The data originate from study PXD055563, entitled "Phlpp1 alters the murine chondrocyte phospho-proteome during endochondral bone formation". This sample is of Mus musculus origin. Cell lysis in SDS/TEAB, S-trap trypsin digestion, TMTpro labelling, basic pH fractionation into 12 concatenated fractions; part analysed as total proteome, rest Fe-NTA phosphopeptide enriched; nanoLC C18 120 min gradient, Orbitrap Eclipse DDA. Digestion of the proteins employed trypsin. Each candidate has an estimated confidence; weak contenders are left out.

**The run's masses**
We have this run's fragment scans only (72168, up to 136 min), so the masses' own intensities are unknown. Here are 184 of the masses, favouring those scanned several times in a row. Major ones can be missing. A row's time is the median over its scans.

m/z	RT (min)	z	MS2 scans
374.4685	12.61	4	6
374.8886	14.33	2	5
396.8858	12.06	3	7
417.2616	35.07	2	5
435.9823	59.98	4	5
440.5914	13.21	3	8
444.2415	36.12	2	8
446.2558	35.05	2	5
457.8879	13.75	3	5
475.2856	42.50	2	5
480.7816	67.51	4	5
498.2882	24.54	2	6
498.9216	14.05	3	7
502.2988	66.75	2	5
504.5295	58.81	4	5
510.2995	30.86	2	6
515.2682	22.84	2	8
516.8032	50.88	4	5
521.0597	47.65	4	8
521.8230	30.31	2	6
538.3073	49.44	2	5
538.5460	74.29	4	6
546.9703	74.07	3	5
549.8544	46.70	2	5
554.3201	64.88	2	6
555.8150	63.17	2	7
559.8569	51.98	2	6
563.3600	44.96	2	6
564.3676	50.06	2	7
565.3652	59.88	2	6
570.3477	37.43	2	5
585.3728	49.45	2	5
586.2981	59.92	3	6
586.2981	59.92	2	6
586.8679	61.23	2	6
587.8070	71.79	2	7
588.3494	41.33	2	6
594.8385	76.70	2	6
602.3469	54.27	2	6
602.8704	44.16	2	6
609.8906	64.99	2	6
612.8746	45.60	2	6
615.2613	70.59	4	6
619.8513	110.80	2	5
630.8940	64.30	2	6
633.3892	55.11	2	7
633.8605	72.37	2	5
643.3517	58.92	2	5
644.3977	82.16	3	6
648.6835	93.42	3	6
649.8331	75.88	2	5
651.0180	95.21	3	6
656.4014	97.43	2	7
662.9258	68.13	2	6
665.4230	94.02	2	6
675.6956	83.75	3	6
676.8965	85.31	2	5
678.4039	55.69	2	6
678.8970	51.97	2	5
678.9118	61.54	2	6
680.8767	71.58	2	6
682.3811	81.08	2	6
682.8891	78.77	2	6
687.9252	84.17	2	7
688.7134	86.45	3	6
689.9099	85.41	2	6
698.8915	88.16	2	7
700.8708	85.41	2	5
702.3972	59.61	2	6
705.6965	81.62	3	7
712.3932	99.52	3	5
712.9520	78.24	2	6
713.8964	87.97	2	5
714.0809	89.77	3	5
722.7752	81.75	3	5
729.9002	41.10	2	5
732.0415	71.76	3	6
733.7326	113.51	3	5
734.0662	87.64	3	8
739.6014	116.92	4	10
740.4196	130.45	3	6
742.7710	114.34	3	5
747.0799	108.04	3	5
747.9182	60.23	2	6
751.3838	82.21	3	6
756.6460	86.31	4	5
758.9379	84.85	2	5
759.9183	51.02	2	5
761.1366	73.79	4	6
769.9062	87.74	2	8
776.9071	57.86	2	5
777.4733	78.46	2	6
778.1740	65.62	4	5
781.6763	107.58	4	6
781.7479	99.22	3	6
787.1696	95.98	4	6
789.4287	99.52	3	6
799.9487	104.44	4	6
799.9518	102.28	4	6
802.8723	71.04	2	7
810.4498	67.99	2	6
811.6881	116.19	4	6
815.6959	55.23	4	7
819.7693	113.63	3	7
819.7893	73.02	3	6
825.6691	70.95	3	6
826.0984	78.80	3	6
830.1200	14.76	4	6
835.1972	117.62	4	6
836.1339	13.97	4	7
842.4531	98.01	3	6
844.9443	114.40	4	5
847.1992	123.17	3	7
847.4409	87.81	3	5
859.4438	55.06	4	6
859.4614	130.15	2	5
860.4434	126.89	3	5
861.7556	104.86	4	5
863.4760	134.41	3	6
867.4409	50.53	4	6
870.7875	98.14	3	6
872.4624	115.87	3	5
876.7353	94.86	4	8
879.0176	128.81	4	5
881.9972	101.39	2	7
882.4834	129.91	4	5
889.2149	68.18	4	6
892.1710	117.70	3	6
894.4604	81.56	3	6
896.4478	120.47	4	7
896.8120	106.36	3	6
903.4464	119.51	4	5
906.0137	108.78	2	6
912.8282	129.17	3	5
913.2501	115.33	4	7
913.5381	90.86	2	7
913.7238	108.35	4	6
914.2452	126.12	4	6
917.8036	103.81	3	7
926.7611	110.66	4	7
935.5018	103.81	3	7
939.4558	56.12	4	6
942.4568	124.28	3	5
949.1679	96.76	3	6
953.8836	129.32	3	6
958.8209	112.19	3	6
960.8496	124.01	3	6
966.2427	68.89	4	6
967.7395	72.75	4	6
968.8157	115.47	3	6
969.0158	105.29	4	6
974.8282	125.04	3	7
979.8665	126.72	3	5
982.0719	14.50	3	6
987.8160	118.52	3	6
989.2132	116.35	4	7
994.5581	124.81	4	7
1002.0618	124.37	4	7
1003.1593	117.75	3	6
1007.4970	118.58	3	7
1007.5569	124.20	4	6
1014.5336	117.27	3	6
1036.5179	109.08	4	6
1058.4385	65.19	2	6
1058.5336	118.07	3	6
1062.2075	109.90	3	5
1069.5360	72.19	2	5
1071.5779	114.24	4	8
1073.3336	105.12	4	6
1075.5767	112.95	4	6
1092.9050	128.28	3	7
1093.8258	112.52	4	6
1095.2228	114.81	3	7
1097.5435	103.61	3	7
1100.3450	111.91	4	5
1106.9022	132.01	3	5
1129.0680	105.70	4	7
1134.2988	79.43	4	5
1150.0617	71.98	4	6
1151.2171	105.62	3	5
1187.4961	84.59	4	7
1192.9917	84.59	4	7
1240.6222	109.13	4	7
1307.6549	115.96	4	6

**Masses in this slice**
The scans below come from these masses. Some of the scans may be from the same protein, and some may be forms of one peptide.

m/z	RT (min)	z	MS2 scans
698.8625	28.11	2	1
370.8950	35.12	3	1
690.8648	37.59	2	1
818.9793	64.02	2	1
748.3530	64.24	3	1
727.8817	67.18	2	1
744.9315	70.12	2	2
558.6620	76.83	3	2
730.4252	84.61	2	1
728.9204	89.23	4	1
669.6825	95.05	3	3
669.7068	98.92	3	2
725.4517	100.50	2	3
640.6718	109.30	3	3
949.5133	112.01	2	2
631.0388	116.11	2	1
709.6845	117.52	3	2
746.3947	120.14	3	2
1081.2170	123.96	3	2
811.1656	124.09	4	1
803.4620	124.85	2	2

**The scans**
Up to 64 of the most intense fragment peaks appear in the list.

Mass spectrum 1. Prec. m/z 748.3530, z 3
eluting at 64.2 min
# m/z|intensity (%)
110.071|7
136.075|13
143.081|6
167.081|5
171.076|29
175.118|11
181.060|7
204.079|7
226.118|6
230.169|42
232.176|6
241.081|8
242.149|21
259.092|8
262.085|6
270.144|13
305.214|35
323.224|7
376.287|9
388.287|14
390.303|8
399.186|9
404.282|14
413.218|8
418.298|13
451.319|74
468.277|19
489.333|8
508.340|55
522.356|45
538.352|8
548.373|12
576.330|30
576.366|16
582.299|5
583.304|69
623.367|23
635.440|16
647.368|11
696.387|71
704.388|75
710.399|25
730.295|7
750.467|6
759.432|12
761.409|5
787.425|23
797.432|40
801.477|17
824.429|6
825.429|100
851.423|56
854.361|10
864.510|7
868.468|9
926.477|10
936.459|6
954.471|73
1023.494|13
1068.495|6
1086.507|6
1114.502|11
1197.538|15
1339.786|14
Top hit: (+304.21)-YDLEEC(+57.02)TC(+57.02)ASSDGK(+304.21) - confident
Protein: Disintegrin and metalloproteinase domain-containing protein 10 (Adam10, O35598)
Peak labels:
ion	m/z
Y immonium	136.075
internal EE-H2O	241.081
internal EE	259.092
internal C(+57.02)T	262.085
cleaved tag	305.214
y1	451.319
b1	468.277
y2	508.340
b2	583.304
y3	623.367
b3	696.387
y4	710.399
y5	797.432
b4	825.429
y6	868.468
a5	926.477
b5-H2O	936.459
b5	954.471
a6	1086.507
b6	1114.502
b7-H2O	1197.538

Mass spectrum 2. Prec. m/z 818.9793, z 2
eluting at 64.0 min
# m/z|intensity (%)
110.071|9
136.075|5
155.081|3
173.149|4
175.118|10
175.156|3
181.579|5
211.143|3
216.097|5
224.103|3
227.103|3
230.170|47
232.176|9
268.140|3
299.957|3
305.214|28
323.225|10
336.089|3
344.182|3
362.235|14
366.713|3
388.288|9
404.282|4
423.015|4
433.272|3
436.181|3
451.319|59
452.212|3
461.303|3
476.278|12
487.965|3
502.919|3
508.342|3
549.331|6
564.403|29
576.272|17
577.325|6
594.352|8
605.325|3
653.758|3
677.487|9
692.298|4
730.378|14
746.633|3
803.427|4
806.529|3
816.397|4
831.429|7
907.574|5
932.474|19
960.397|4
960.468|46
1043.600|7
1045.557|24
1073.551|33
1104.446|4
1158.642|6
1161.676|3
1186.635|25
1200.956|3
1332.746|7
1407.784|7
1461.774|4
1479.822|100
Top hit: (+304.21)-GNTH(+15.99)TEILK(+304.21) - fairly confident
Protein: Alpha-1-antiproteinase (SERPINA1, P34955, Bos taurus), a common contaminant
Peak labels:
ion	m/z
H immonium	110.071
internal NT	216.097
cleaved tag	305.214
internal TEI	344.182
b1	362.235
y1	451.319
b2	476.278
a3	549.331
y2	564.403
b3	577.325
y3	677.487
b4	730.378
a5	803.427
y4	806.529
b5	831.429
y5	907.574
a6	932.474
b6	960.468
y6-NH3	1043.600
a7	1045.557
b7	1073.551
a8	1158.642
y7	1161.676
b8	1186.635

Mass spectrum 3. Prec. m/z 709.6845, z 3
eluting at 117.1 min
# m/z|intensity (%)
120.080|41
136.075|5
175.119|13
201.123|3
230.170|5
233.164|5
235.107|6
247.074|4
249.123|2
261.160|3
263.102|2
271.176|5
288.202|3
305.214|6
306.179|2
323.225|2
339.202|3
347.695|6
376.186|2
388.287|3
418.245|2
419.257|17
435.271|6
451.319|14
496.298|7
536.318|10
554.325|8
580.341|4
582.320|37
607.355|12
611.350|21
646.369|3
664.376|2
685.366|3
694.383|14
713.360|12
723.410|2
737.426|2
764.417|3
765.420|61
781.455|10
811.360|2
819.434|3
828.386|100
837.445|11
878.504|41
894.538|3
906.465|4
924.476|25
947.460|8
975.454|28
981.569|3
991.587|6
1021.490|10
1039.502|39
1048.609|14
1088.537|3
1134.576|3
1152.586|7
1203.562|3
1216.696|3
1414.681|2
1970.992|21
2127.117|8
Top hit: (+304.21)-NYMDFLDSETATFIR - confident
Protein: Elongator complex protein 1 (Elp1, Q7TT37)
Peak labels:
ion	m/z
F immonium	120.080
Y immonium	136.075
y1	175.119
internal FL-CO	233.164
internal DF-CO	235.107
internal MD	247.074
internal TF	249.123
internal FL	261.160
internal DF	263.102
y2-NH3	271.176
y2	288.202
cleaved tag	305.214
internal DFL	376.186
y3-NH3	418.245
b1	419.257
y3	435.271
y4	536.318
a2	554.325
b2	582.320
y5	607.355
a3	685.366
b3	713.360
b4-NH3	811.360
y7-H2O	819.434
b4	828.386
y7	837.445
y8-H2O	906.465
y8	924.476
a5	947.460
b5	975.454
y9-H2O	1021.490
y9	1039.502
b6	1088.537
y10-H2O	1134.576
y10	1152.586
b7	1203.562
y12	1414.681
Further peaks fit a co-eluting peptide: (+304.21)-FGANAILGVSLAVC(+57.02)K(+304.21), charge 3, m/z 710.09; its peaks: y1 451.319, b3 580.341, y2 611.350, b4 694.383, b5 765.420, y4 781.455, b6 878.504, y5 894.538, y6 981.569, b7 991.587, b8 1048.609

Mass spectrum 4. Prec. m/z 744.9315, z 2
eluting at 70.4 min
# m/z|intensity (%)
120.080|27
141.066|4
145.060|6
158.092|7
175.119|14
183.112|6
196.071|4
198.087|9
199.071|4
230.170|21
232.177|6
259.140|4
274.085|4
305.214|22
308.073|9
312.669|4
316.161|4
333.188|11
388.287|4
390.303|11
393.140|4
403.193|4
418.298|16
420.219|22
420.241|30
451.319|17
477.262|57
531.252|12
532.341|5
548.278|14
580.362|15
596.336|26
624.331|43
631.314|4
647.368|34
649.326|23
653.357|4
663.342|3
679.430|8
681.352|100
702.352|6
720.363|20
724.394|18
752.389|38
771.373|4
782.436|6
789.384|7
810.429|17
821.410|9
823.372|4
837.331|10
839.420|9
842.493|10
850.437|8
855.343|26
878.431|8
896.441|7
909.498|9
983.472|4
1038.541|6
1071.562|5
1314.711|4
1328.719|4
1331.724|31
Top hit: (+304.21)-INDYVEK(+304.21) - confident
Protein: Alpha-1-antiproteinase (SERPINA1, P34955, Bos taurus), a common contaminant
Peak labels:
ion	m/z
cleaved tag	305.214
a1	390.303
b1	418.298
y1	451.319
b2	532.341
y2	580.362
b3	647.368
y3	679.430
a4	782.436
b4	810.429
y4	842.493
b5	909.498
b6	1038.541
y6	1071.562

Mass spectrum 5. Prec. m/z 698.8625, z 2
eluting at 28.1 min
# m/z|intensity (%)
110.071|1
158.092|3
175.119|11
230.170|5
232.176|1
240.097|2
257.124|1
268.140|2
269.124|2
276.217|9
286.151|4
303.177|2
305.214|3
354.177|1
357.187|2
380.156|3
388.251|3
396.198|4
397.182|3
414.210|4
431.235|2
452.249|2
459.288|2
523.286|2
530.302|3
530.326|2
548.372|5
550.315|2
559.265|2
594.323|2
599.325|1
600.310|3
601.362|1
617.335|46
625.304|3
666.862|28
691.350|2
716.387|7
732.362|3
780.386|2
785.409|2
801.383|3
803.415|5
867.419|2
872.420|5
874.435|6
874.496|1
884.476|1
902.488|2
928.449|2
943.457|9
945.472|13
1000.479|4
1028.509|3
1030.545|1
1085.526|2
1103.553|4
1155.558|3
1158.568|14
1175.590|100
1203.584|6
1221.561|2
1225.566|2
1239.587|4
Top hit: (+304.21)-M(+15.99)AAADSVQQR - confident
Protein: Serine/arginine repetitive matrix protein 1 (Srrm1, Q52KI8)
Peak labels:
ion	m/z
y1-NH3	158.092
y1	175.119
y2-NH3	286.151
y2	303.177
cleaved tag	305.214
y3-NH3	414.210
y3	431.235
b1	452.249
b2-CH4SO	459.288
b2	523.286
y4	530.302
b3-CH4SO	530.326
b3	594.323
y5-H2O	599.325
y5-NH3	600.310
b4-CH4SO	601.362
y5	617.335
precursor-CH4SO^2	666.862
b5-CH4SO	716.387
y6	732.362
b5	780.386
b6-CH4SO	803.415
b6	867.419
y8	874.435
b7-CH4SO	902.488
y9-NH3	928.449
y9	945.472
b8-CH4SO	1030.545

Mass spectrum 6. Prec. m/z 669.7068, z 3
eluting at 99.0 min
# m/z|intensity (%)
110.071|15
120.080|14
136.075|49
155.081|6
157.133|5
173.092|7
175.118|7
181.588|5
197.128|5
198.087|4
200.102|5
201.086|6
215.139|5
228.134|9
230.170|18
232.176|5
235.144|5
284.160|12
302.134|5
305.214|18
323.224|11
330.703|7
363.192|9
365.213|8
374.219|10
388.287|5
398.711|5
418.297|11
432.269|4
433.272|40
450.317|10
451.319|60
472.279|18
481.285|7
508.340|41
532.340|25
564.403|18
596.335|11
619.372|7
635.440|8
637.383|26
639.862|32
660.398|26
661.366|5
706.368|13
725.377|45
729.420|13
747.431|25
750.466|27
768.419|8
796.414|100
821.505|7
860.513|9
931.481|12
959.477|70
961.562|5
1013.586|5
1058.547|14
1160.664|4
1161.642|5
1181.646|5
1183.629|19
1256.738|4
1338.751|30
Top hit: (+304.21)-QYEAYVQALEGK(+304.21) - confident
Protein: Pre-mRNA-splicing regulator WTAP (Wtap, Q9ER69)
Peak labels:
ion	m/z
Y immonium	136.075
internal EA-CO	173.092
internal QA	200.102
internal EA	201.086
internal VQ	228.134
cleaved tag	305.214
b1	433.272
y1	451.319
y2	508.340
b2	596.335
y3-H2O	619.372
y3	637.383
b3	725.377
y4	750.466
a4	768.419
b4	796.414
y5	821.505
a5	931.481
b5	959.477
b6	1058.547

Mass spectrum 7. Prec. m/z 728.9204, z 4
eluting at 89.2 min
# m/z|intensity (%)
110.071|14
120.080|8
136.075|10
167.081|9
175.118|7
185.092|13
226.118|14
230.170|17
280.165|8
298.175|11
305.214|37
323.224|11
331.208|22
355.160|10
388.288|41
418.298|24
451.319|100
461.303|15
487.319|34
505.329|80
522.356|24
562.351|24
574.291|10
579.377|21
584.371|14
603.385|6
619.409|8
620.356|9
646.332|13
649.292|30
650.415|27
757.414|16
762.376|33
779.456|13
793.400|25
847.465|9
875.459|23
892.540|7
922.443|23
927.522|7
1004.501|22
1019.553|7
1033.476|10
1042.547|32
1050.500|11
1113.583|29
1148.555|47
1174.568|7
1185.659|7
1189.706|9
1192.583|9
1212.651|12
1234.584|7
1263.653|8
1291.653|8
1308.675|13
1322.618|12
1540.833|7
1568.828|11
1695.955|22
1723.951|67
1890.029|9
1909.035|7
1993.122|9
Top hit: YDRVDIIETSVK(+304.21)PSILEAQK(+304.21) - confident
Protein: Elongator complex protein 1 (Elp1, Q7TT37)
Peak labels:
ion	m/z
Y immonium	136.075
internal PSI-H2O	280.165
internal PSI	298.175
cleaved tag	305.214
y1	451.319
y2-NH3	562.351
y2	579.377
internal SVK(+304.21)	619.409
b11^2	646.332
b5	649.292
y3	650.415
b6	762.376
y4	779.456
a7	847.465
b7	875.459
y5	892.540
b8	1004.501
b10-H2O	1174.568
y8	1189.706
b10	1192.583
a11	1263.653
b11	1291.653
a12	1695.955
b12	1723.951
b14-H2O	1890.029

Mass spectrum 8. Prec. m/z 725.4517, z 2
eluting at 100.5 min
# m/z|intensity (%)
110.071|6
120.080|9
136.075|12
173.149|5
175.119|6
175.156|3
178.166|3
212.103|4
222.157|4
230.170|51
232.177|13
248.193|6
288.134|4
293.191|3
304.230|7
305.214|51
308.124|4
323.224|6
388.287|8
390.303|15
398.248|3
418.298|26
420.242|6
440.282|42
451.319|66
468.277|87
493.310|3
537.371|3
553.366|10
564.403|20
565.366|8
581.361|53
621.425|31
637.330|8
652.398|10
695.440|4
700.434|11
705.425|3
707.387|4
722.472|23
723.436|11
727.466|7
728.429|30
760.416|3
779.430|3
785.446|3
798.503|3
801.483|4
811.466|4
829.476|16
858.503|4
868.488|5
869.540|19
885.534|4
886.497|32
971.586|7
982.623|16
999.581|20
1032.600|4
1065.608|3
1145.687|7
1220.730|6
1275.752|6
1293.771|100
Top hit: (+304.21)-YLFTGLK(+304.21) - confident
Protein: Ubiquitin carboxyl-terminal hydrolase 14 (Usp14, Q9JMA1)
Peak labels:
ion	m/z
F immonium	120.080
Y immonium	136.075
cleaved tag	305.214
a1	440.282
y1	451.319
b1	468.277
a2	553.366
y2	564.403
b2	581.361
y3	621.425
a3	700.434
y4	722.472
b3	728.429
a4	801.483
b4-H2O	811.466
b4	829.476
a5	858.503
b5-H2O	868.488
y5	869.540
b5	886.497
a6	971.586
y6	982.623
b6	999.581
Further peaks fit a co-eluting peptide: (+304.21)-IFSAYIK(+304.21), charge 2, m/z 725.45; its peaks: b2 565.366, b3 652.398, b4 723.436, y3 727.466, y4 798.503, y5 885.534, y6 1032.600

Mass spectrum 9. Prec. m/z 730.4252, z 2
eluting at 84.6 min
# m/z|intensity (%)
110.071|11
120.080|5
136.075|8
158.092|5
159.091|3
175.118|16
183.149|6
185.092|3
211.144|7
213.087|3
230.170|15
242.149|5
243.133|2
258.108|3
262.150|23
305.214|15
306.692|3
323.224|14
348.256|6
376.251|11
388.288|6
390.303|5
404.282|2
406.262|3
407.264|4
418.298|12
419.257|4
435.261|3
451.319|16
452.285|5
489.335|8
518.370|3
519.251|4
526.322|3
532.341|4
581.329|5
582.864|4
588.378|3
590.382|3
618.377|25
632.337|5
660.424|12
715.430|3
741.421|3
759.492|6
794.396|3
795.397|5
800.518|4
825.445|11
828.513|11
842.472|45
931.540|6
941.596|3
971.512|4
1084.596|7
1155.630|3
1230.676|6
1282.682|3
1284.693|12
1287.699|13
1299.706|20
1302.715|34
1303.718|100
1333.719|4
Top hit: (+304.21)-ALEPLLQESR - confident
Protein: Pentraxin-related protein PTX3 (Ptx3, P48759)
Peak labels:
ion	m/z
y1-NH3	158.092
y1	175.118
y2	262.150
cleaved tag	305.214
a1	348.256
b1	376.251
internal PLLQ	452.285
b2	489.335
y4	519.251
internal PLLQE	581.329
a3	590.382
b3	618.377
y5	632.337
b4	715.430
a5	800.518
y7-NH3	825.445
b5	828.513
y7	842.472
b6	941.596
y8	971.512
y9	1084.596

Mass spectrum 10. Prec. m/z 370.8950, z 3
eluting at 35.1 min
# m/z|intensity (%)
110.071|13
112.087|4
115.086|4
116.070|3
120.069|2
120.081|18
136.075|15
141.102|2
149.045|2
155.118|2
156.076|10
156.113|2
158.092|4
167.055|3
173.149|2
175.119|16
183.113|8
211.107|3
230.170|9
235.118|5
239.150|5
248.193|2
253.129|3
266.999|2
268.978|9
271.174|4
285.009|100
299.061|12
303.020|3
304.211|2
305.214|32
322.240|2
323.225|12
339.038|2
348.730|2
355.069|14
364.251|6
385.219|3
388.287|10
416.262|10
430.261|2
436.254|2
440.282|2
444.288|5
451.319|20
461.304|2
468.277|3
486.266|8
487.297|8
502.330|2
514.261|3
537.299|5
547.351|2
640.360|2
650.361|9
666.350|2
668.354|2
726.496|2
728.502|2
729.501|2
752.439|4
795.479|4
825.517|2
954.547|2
Top hit: (+304.21)-RYAGALR - confident
Protein: Ubiquitin carboxyl-terminal hydrolase 14 (Usp14, Q9JMA1)
Peak labels:
ion	m/z
R-NH3 immonium	112.087
Y immonium	136.075
y1-NH3	158.092
y1	175.119
y2-NH3	271.174
cleaved tag	305.214
y4	416.262
y5	487.297
y6	650.361
b4	752.439

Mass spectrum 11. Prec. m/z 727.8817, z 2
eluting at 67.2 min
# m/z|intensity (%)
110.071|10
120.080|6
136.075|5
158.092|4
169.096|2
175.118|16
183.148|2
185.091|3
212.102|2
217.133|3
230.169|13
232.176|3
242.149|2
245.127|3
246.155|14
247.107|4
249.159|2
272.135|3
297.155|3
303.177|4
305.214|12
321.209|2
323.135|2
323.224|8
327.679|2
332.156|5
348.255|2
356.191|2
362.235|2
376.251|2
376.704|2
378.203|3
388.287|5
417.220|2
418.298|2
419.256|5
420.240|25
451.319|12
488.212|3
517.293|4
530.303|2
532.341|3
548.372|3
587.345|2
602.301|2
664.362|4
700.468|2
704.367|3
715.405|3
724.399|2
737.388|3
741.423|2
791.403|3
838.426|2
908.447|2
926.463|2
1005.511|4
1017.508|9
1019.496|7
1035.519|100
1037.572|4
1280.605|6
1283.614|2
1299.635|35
Top hit: (+304.21)-DPFSSSLQNR - confident
Protein: ATP-dependent RNA helicase DHX30 (Dhx30, Q99PU8)
Peak labels:
ion	m/z
F immonium	120.080
y1-NH3	158.092
y1	175.118
internal PF-CO	217.133
internal LQ	242.149
internal PF	245.127
y2-NH3	272.135
cleaved tag	305.214
internal LQN	356.191
y3	417.220
b1	420.240
b2	517.293
y4	530.303
b3	664.362
y6	704.367
y7	791.403
b5	838.426
y9-H2O	1017.508
y9	1035.519

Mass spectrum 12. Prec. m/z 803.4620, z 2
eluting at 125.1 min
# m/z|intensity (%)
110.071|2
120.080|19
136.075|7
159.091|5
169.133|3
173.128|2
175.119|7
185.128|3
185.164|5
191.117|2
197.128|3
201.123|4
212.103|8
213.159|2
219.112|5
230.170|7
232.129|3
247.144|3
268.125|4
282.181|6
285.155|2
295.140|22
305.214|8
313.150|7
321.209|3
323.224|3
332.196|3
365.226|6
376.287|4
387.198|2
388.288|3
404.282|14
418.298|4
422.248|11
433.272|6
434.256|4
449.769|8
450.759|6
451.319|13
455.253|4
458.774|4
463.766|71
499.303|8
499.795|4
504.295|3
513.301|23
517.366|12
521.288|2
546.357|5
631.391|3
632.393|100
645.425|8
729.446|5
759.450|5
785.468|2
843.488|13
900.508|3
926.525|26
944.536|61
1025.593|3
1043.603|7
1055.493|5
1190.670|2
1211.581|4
Top hit: (+304.21)-VLDPNTVFALVN - confident
Protein: Alpha-1-antiproteinase (SERPINA1, P34955, Bos taurus), a common contaminant
Peak labels:
ion	m/z
F immonium	120.080
internal TV-CO	173.128
internal AL	185.128
internal LV-CO	185.164
internal FA-CO	191.117
internal TV	201.123
internal PN	212.103
internal LV	213.159
internal FA	219.112
y2	232.129
internal VF	247.144
internal PNT-H2O	295.140
cleaved tag	305.214
internal PNT	313.150
internal FAL	332.196
a1	376.287
b1	404.282
b2	517.366
b3	632.393
b4	729.446
b5	843.488
b6-H2O	926.525
b6	944.536
b7-H2O	1025.593
b7	1043.603
b8	1190.670

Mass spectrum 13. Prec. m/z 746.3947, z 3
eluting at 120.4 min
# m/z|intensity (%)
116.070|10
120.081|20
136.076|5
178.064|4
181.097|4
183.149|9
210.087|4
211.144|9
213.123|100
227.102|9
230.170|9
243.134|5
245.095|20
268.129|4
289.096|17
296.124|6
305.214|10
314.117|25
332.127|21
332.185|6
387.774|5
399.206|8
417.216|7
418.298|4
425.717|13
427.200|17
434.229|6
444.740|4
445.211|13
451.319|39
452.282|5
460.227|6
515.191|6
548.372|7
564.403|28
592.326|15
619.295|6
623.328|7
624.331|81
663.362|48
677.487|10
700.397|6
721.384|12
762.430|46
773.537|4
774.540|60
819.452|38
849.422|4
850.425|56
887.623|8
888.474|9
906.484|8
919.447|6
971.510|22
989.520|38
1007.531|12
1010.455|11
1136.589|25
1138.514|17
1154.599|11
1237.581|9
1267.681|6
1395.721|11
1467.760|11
Top hit: (+304.21)-GTEAVGSTFLEAIPM(+15.99)SLPP - leaning; (+304.21)-GTEAVGSTFLEAIP(+15.99)MSLPP - doubtful
Localization is not certain.
Protein: Alpha-1-antiproteinase (SERPINA1, P34955, Bos taurus), a common contaminant
Peak labels (best match):
ion	m/z
y1	116.070
F immonium	120.081
y2	213.123
cleaved tag	305.214
internal PM(+15.99)S-H2O	314.117
internal PM(+15.99)S	332.127
internal IPM(+15.99)S	445.211
b3	592.326
b4	663.362
b5	762.430
b6	819.452
b7-H2O	888.474
b7	906.484
b8-H2O	989.520
b8	1007.531
b9-H2O	1136.589
b9	1154.599
b10	1267.681
b12	1467.760

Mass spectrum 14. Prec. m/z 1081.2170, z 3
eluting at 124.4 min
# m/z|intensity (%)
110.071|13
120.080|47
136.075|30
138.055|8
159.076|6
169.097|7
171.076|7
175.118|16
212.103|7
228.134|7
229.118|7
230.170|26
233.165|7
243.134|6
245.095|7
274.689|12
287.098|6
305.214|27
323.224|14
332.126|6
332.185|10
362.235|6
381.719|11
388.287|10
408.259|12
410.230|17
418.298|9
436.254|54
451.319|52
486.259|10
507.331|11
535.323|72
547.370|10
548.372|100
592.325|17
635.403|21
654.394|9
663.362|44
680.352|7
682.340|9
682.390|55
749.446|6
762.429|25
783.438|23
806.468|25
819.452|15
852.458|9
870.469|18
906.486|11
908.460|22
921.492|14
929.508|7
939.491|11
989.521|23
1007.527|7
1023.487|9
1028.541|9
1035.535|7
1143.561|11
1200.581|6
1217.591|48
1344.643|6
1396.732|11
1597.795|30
Top hit: (+304.21)-GTEAVGSTFLEAIPM(+15.99)SLPPDVEFNRPF - leaning; (+304.21)-GTEAVGSTFLEAIP(+15.99)MSLPPDVEFNRPF - doubtful
Localization is not certain.
Protein: Alpha-1-antiproteinase (SERPINA1, P34955, Bos taurus), a common contaminant
Peak labels (best match):
ion	m/z
F immonium	120.080
internal AVG	228.134
cleaved tag	305.214
internal PM(+15.99)S	332.126
b1	362.235
b3	592.325
b4	663.362
y5	680.352
b5	762.429
b6	819.452
b7	906.486
y7	908.460
b8-H2O	989.521
b8	1007.527
y8	1023.487
y10	1217.591
b11	1396.732
y14-CH4SO	1597.795

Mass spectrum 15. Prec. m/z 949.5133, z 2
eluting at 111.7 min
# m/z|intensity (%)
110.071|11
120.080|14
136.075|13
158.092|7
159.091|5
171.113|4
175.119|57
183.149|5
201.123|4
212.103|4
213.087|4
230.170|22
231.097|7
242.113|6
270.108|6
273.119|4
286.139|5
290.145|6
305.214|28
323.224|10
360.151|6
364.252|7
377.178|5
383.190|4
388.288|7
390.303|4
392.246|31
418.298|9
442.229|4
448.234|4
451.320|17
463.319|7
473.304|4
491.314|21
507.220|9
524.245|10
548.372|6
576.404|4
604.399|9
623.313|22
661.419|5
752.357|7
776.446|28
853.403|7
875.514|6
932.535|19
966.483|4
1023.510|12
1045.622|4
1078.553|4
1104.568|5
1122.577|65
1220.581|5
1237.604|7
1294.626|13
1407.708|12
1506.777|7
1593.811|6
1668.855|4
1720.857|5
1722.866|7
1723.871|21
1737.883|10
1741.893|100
Top hit: (+304.21)-SVLGDVGITEVFSDR - confident
Protein: Alpha-1-antiproteinase (SERPINA1, P34955, Bos taurus), a common contaminant
Peak labels:
ion	m/z
F immonium	120.080
y1-NH3	158.092
internal LG	171.113
y1	175.119
internal TE-H2O	213.087
internal TE	231.097
y2-NH3	273.119
internal LGD	286.139
y2	290.145
cleaved tag	305.214
y3-NH3	360.151
a1	364.252
y3	377.178
b1	392.246
a2	463.319
b2-H2O	473.304
b2	491.314
y4-NH3	507.220
y4	524.245
a3	576.404
b3	604.399
y5	623.313
b4	661.419
y6	752.357
b5	776.446
y7	853.403
b6	875.514
b7	932.535
y8	966.483
y9	1023.510
b8	1045.622
y10-H2O	1104.568
y10	1122.577
y11-NH3	1220.581
y11	1237.604
y12	1294.626
y13	1407.708
y14	1506.777

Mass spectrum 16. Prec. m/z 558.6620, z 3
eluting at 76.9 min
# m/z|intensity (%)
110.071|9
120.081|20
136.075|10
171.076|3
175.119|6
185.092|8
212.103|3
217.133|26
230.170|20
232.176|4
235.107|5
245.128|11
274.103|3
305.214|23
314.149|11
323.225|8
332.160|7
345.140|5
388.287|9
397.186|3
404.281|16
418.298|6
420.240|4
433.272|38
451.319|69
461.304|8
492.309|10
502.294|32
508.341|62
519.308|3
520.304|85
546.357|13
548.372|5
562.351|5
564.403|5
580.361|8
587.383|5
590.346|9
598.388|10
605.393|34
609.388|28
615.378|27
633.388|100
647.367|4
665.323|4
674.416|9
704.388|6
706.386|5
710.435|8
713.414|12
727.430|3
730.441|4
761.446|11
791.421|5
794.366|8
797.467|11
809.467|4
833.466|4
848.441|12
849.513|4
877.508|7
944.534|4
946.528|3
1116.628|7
Top hit: (+304.21)-QSLPFSTTGK(+304.21) - confident
Protein: Elongator complex protein 1 (Elp1, Q7TT37)
Peak labels:
ion	m/z
F immonium	120.081
internal PF-CO	217.133
internal FS	235.107
internal PF	245.128
cleaved tag	305.214
internal PFS-H2O	314.149
internal PFS	332.160
b1	433.272
y1	451.319
a2	492.309
b2-H2O	502.294
y2	508.341
b2	520.304
a3	605.393
y3	609.388
b3-H2O	615.378
b3	633.388
y4	710.435
b4-NH3	713.414
b4	730.441
y5	797.467
a5	849.513
b5	877.508
y6	944.534
b6-H2O	946.528

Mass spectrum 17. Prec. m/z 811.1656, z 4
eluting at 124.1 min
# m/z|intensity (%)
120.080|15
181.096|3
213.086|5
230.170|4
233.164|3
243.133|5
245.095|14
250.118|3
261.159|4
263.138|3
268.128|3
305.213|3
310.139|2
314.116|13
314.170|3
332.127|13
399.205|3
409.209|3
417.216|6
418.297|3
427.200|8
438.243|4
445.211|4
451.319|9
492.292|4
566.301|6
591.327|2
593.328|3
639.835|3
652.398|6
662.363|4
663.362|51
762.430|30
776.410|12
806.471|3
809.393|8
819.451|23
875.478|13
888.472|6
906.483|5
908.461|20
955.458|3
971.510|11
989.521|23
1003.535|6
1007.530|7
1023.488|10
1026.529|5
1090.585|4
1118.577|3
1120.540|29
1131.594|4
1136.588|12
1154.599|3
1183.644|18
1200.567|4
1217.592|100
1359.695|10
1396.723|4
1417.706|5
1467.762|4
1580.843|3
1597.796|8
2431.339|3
Top hit: (+304.21)-GTEAVGSTFLEAIPM(+15.99)SLPPDVEFNRPF - fairly confident; (+304.21)-GTEAVGSTFLEAIP(+15.99)MSLPPDVEFNRPF - doubtful
Localization is not certain.
Protein: Alpha-1-antiproteinase (SERPINA1, P34955, Bos taurus), a common contaminant
Peak labels (best match):
ion	m/z
F immonium	120.080
internal PD	213.086
internal FL-CO	233.164
internal LE	243.133
internal PM(+15.99)	245.095
internal FL	261.159
y2	263.138
cleaved tag	305.213
internal PPD	310.139
internal PM(+15.99)S-H2O	314.116
internal LEA	314.170
internal PM(+15.99)S	332.127
internal PPDV	409.209
internal IPM(+15.99)S	445.211
b4	663.362
b5	762.430
y6	809.393
b6	819.451
b7-H2O	888.472
b7	906.483
y7	908.461
b8-H2O	989.521
b8	1007.530
y8	1023.488
y9	1120.540
b9-H2O	1136.588
b9	1154.599
y10-NH3	1200.567
y10	1217.592
b11	1396.723
y12	1417.706
b12	1467.762
b13	1580.843
y14-CH4SO	1597.796

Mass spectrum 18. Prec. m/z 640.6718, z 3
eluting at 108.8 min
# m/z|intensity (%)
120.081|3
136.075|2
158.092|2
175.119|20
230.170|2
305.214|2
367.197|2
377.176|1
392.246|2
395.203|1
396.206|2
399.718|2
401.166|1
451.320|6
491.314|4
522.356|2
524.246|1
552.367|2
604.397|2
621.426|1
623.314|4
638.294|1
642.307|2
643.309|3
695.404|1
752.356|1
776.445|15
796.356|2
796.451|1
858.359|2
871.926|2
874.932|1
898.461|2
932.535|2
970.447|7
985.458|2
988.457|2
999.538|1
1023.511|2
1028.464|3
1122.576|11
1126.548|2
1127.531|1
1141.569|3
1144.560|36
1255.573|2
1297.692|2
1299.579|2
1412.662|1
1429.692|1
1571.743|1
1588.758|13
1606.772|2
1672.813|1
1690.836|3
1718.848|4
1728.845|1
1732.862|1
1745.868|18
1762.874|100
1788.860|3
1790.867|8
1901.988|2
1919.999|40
Compared with scan 15, the neutral mass is about 21.98 Da heavier. Recurring here: that scan's b2, b3, b5, b7, y1, y3, y4 and y5. Shifted by that mass: that scan's y10 to 1144.560, y13 to 1429.692.
Top hit: (+304.21)-SVLGDVGITEVFSDR plus a sodium ion in place of a proton (+21.982 Da), site not determined - fairly confident
Protein: Alpha-1-antiproteinase (SERPINA1, P34955, Bos taurus), a common contaminant
Peak labels:
ion	m/z
F immonium	120.081
y1-NH3	158.092
y1	175.119
cleaved tag	305.214
y3	377.176
b1	392.246
b2	491.314
y4	524.246
b3	604.397
y5	623.314
b5	776.445
y7-NH3	858.359
b7	932.535
y9-NH3	1028.464
y10-H2O	1126.548
y10-NH3	1127.531
y10	1144.560
b10	1297.692
y12-NH3	1299.579
y13-NH3	1412.662
y13	1429.692
precursor	1919.999

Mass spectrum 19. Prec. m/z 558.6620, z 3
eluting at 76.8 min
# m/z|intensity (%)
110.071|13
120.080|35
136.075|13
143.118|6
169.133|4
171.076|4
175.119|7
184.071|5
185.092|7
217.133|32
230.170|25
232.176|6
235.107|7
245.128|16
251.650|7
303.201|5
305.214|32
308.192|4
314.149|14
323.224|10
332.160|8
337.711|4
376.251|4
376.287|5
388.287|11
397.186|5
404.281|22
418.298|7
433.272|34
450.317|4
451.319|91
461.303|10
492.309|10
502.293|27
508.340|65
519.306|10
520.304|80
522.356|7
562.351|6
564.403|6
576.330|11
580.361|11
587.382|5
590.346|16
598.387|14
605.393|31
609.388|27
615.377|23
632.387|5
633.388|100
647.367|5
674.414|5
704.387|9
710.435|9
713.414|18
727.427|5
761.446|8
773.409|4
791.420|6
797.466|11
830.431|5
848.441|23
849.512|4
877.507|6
Same precursor as scan 16 and at about the same time. Shared peaks include that scan's b2, b3, b5, y1, y2, y3, y4 and y5.
Top hit: (+304.21)-QSLPFSTTGK(+304.21) - confident
Protein: Elongator complex protein 1 (Elp1, Q7TT37)
Peak labels:
ion	m/z
F immonium	120.080
internal PF-CO	217.133
internal FS	235.107
internal PF	245.128
cleaved tag	305.214
internal PFS-H2O	314.149
internal PFS	332.160
b1	433.272
y1	451.319
a2	492.309
b2-H2O	502.293
y2	508.340
b2	520.304
a3	605.393
y3	609.388
b3-H2O	615.377
b3	633.388
y4	710.435
b4-NH3	713.414
y5	797.466
a5	849.512
b5	877.507

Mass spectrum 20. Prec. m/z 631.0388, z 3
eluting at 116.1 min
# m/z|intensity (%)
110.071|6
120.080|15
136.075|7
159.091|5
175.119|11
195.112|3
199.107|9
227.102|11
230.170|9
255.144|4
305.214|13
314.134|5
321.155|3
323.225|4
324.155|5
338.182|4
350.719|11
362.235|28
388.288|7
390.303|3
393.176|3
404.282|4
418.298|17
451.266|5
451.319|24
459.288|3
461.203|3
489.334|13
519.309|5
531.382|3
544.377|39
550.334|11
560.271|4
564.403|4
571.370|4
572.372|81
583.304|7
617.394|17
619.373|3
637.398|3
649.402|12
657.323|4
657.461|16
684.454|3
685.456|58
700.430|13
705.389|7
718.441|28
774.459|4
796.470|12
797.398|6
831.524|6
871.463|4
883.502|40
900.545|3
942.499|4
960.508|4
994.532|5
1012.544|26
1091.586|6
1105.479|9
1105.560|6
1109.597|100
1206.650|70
Top hit: (+304.21)-GPILPPESFVVLYR - confident
Protein: Procollagen C-endopeptidase enhancer 1 (Pcolce, Q61398)
Peak labels:
ion	m/z
F immonium	120.080
Y immonium	136.075
y1	175.119
internal PP	195.112
internal PE-CO	199.107
internal PE	227.102
cleaved tag	305.214
internal PES	314.134
y2-NH3	321.155
internal PPE	324.155
y2	338.182
b1	362.235
y3	451.266
b2	459.288
internal PESF	461.203
a3	544.377
y4	550.334
internal PESFV	560.271
b3	572.372
y5	649.402
internal PPESFV	657.323
a4	657.461
b4	685.456
y6	796.470
y7	883.502
y8-H2O	994.532
y8	1012.544
y9-H2O	1091.586
y9	1109.597
y10	1206.650

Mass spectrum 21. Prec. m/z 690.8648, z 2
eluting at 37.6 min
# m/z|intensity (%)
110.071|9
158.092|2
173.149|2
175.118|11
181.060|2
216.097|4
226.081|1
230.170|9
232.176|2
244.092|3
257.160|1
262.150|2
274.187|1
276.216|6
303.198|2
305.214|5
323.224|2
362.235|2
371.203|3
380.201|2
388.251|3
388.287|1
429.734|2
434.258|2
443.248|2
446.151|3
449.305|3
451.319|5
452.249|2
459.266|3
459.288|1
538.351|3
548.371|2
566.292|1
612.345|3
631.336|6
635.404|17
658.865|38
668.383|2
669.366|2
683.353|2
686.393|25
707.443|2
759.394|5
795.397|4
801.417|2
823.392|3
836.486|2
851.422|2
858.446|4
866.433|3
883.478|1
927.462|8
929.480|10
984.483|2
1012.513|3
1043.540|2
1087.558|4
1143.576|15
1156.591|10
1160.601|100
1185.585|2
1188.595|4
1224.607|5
Top hit: (+304.21)-M(+15.99)AGDQVANVR - confident
Protein: Serine/threonine-protein phosphatase 2A 65 kDa regulatory subunit A beta isoform (Ppp2r1b, Q7TNP2)
Peak labels:
ion	m/z
y1-NH3	158.092
y1	175.118
y2-NH3	257.160
y2	274.187
cleaved tag	305.214
y3-NH3	371.203
b1	452.249
y4	459.266
b2-CH4SO	459.288
b4-CH4SO	631.336
precursor-CH4SO^2	658.865
y6-NH3	669.366
y6	686.393
b5-CH4SO	759.394
a5	795.397
y7	801.417
b5	823.392
y8	858.446
y9	929.480
b8-CH4SO	1043.540
b9-H2O	1188.595

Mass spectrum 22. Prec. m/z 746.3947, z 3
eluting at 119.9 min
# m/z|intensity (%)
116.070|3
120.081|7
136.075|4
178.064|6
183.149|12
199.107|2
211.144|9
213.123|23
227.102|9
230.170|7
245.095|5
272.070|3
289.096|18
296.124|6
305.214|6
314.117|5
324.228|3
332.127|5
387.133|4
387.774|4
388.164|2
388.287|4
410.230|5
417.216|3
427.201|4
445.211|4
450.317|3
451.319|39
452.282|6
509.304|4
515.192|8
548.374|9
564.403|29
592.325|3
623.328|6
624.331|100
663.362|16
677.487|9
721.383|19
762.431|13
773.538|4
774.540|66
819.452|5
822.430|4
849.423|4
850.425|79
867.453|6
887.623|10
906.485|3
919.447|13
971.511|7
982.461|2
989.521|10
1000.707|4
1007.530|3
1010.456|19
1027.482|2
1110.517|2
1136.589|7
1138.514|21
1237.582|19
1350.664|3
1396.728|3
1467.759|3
Compared with scan 17, the neutral mass is about 1004.47 Da lighter. Recurring here: scan 17's b4, b5, b6, b7, b8, b11 and b12. Moved by the same mass: that scan's y9 to 116.070 (y1 here), y10 to 213.123 (y2 here).
Top hit: (+304.21)-GTEAVGSTFLEAIPM(+15.99)SLPP - leaning; (+304.21)-GTEAVGSTFLEAIP(+15.99)MSLPP - doubtful
Localization is not certain.
Protein: Alpha-1-antiproteinase (SERPINA1, P34955, Bos taurus), a common contaminant
Peak labels (best match):
ion	m/z
y1	116.070
F immonium	120.081
y2	213.123
cleaved tag	305.214
b3	592.325
b4	663.362
b5	762.431
b6	819.452
b7	906.485
b8-H2O	989.521
b8	1007.530
b9-H2O	1136.589
b11	1396.728
b12	1467.759

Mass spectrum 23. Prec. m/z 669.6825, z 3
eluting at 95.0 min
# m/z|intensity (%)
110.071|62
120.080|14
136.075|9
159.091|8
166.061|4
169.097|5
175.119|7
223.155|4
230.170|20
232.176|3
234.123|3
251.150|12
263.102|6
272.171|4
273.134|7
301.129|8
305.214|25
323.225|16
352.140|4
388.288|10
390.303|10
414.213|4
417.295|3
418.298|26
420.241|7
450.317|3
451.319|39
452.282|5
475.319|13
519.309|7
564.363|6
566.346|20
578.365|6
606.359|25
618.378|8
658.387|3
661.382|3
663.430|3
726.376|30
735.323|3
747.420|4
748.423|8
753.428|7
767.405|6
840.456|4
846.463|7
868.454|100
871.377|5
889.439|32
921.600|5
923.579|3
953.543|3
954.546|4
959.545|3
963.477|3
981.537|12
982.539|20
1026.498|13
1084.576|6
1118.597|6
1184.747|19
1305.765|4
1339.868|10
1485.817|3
Top hit: (+304.21)-LGMFDLHYC(+57.02)DK(+304.21) - confident
Protein: Alpha-1-antiproteinase (SERPINA1, P34955, Bos taurus), a common contaminant
Peak labels:
ion	m/z
H immonium	110.071
F immonium	120.080
Y immonium	136.075
internal LH-CO	223.155
internal LH	251.150
internal FD	263.102
internal HY-CO	273.134
internal HY	301.129
cleaved tag	305.214
a1	390.303
internal LHY	414.213
b1	418.298
y1	451.319
b2	475.319
y2	566.346
a3	578.365
b3	606.359
y3	726.376
b4	753.428
a5	840.456
b5	868.454
y4	889.439
a6	953.543
b6	981.537
y5	1026.498
b7	1118.597

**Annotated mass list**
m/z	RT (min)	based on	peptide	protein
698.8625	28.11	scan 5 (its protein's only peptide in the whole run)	(+304.21)-M(+15.99)AAADSVQQR	Srrm1 (rests on one peptide)
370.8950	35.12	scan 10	(+304.21)-RYAGALR	Usp14
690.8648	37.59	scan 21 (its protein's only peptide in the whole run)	(+304.21)-M(+15.99)AGDQVANVR	Ppp2r1b (rests on one peptide)
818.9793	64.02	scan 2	(+304.21)-GNTH(+15.99)TEILK(+304.21)	SERPINA1 of Bos taurus, a contaminant
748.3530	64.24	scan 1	(+304.21)-YDLEEC(+57.02)TC(+57.02)ASSDGK(+304.21)	Adam10
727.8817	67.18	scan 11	(+304.21)-DPFSSSLQNR	Dhx30
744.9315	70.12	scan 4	(+304.21)-INDYVEK(+304.21)	SERPINA1 of Bos taurus, a contaminant
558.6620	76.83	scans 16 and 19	(+304.21)-QSLPFSTTGK(+304.21)	Elp1
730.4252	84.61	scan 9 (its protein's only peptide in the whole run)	(+304.21)-ALEPLLQESR	Ptx3 (rests on one peptide)
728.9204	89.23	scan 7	YDRVDIIETSVK(+304.21)PSILEAQK(+304.21)	Elp1
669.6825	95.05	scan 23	(+304.21)-LGMFDLHYC(+57.02)DK(+304.21)	SERPINA1 of Bos taurus, a contaminant
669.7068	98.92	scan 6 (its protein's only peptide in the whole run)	(+304.21)-QYEAYVQALEGK(+304.21)	Wtap (rests on one peptide)
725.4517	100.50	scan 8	(+304.21)-YLFTGLK(+304.21)	Usp14
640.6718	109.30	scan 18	(+304.21)-SVLGDVGITEVFSDR with a sodium ion in place of a proton (+21.982 Da) (unlocalised)	SERPINA1 of Bos taurus, a contaminant
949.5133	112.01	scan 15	(+304.21)-SVLGDVGITEVFSDR	SERPINA1 of Bos taurus, a contaminant
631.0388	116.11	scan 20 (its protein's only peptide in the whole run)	(+304.21)-GPILPPESFVVLYR	Pcolce (rests on one peptide)
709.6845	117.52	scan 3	(+304.21)-NYMDFLDSETATFIR	Elp1
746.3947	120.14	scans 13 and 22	(+304.21)-GTEAVGSTFLEAIPM(+15.99)SLPP (site uncertain)	SERPINA1 of Bos taurus, a contaminant
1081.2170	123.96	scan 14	(+304.21)-GTEAVGSTFLEAIPM(+15.99)SLPPDVEFNRPF (site uncertain)	SERPINA1 of Bos taurus, a contaminant
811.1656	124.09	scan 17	(+304.21)-GTEAVGSTFLEAIPM(+15.99)SLPPDVEFNRPF (site uncertain)	SERPINA1 of Bos taurus, a contaminant
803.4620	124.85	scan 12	(+304.21)-VLDPNTVFALVN	SERPINA1 of Bos taurus, a contaminant

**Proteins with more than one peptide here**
- Scans 2, 4, 12, 13, 14, 15, 17, 18, 22 and 23: 7 peptides of Alpha-1-antiproteinase (SERPINA1, P34955, Bos taurus), a common contaminant. These scans cover residues 92-100, 179-185, 197-208, 246-256, 323-337 and 366-392 of its 416 residues.
- Scans 3, 7, 16 and 19: 3 peptides of Elongator complex protein 1 (Elp1, Q7TT37). These scans cover residues 334-343 and 1100-1134 of its 1333 residues.
- Scans 8 and 10: 2 peptides of Ubiquitin carboxyl-terminal hydrolase 14 (Usp14, Q9JMA1). These scans cover residues 135-141 and 285-291 of its 493 residues.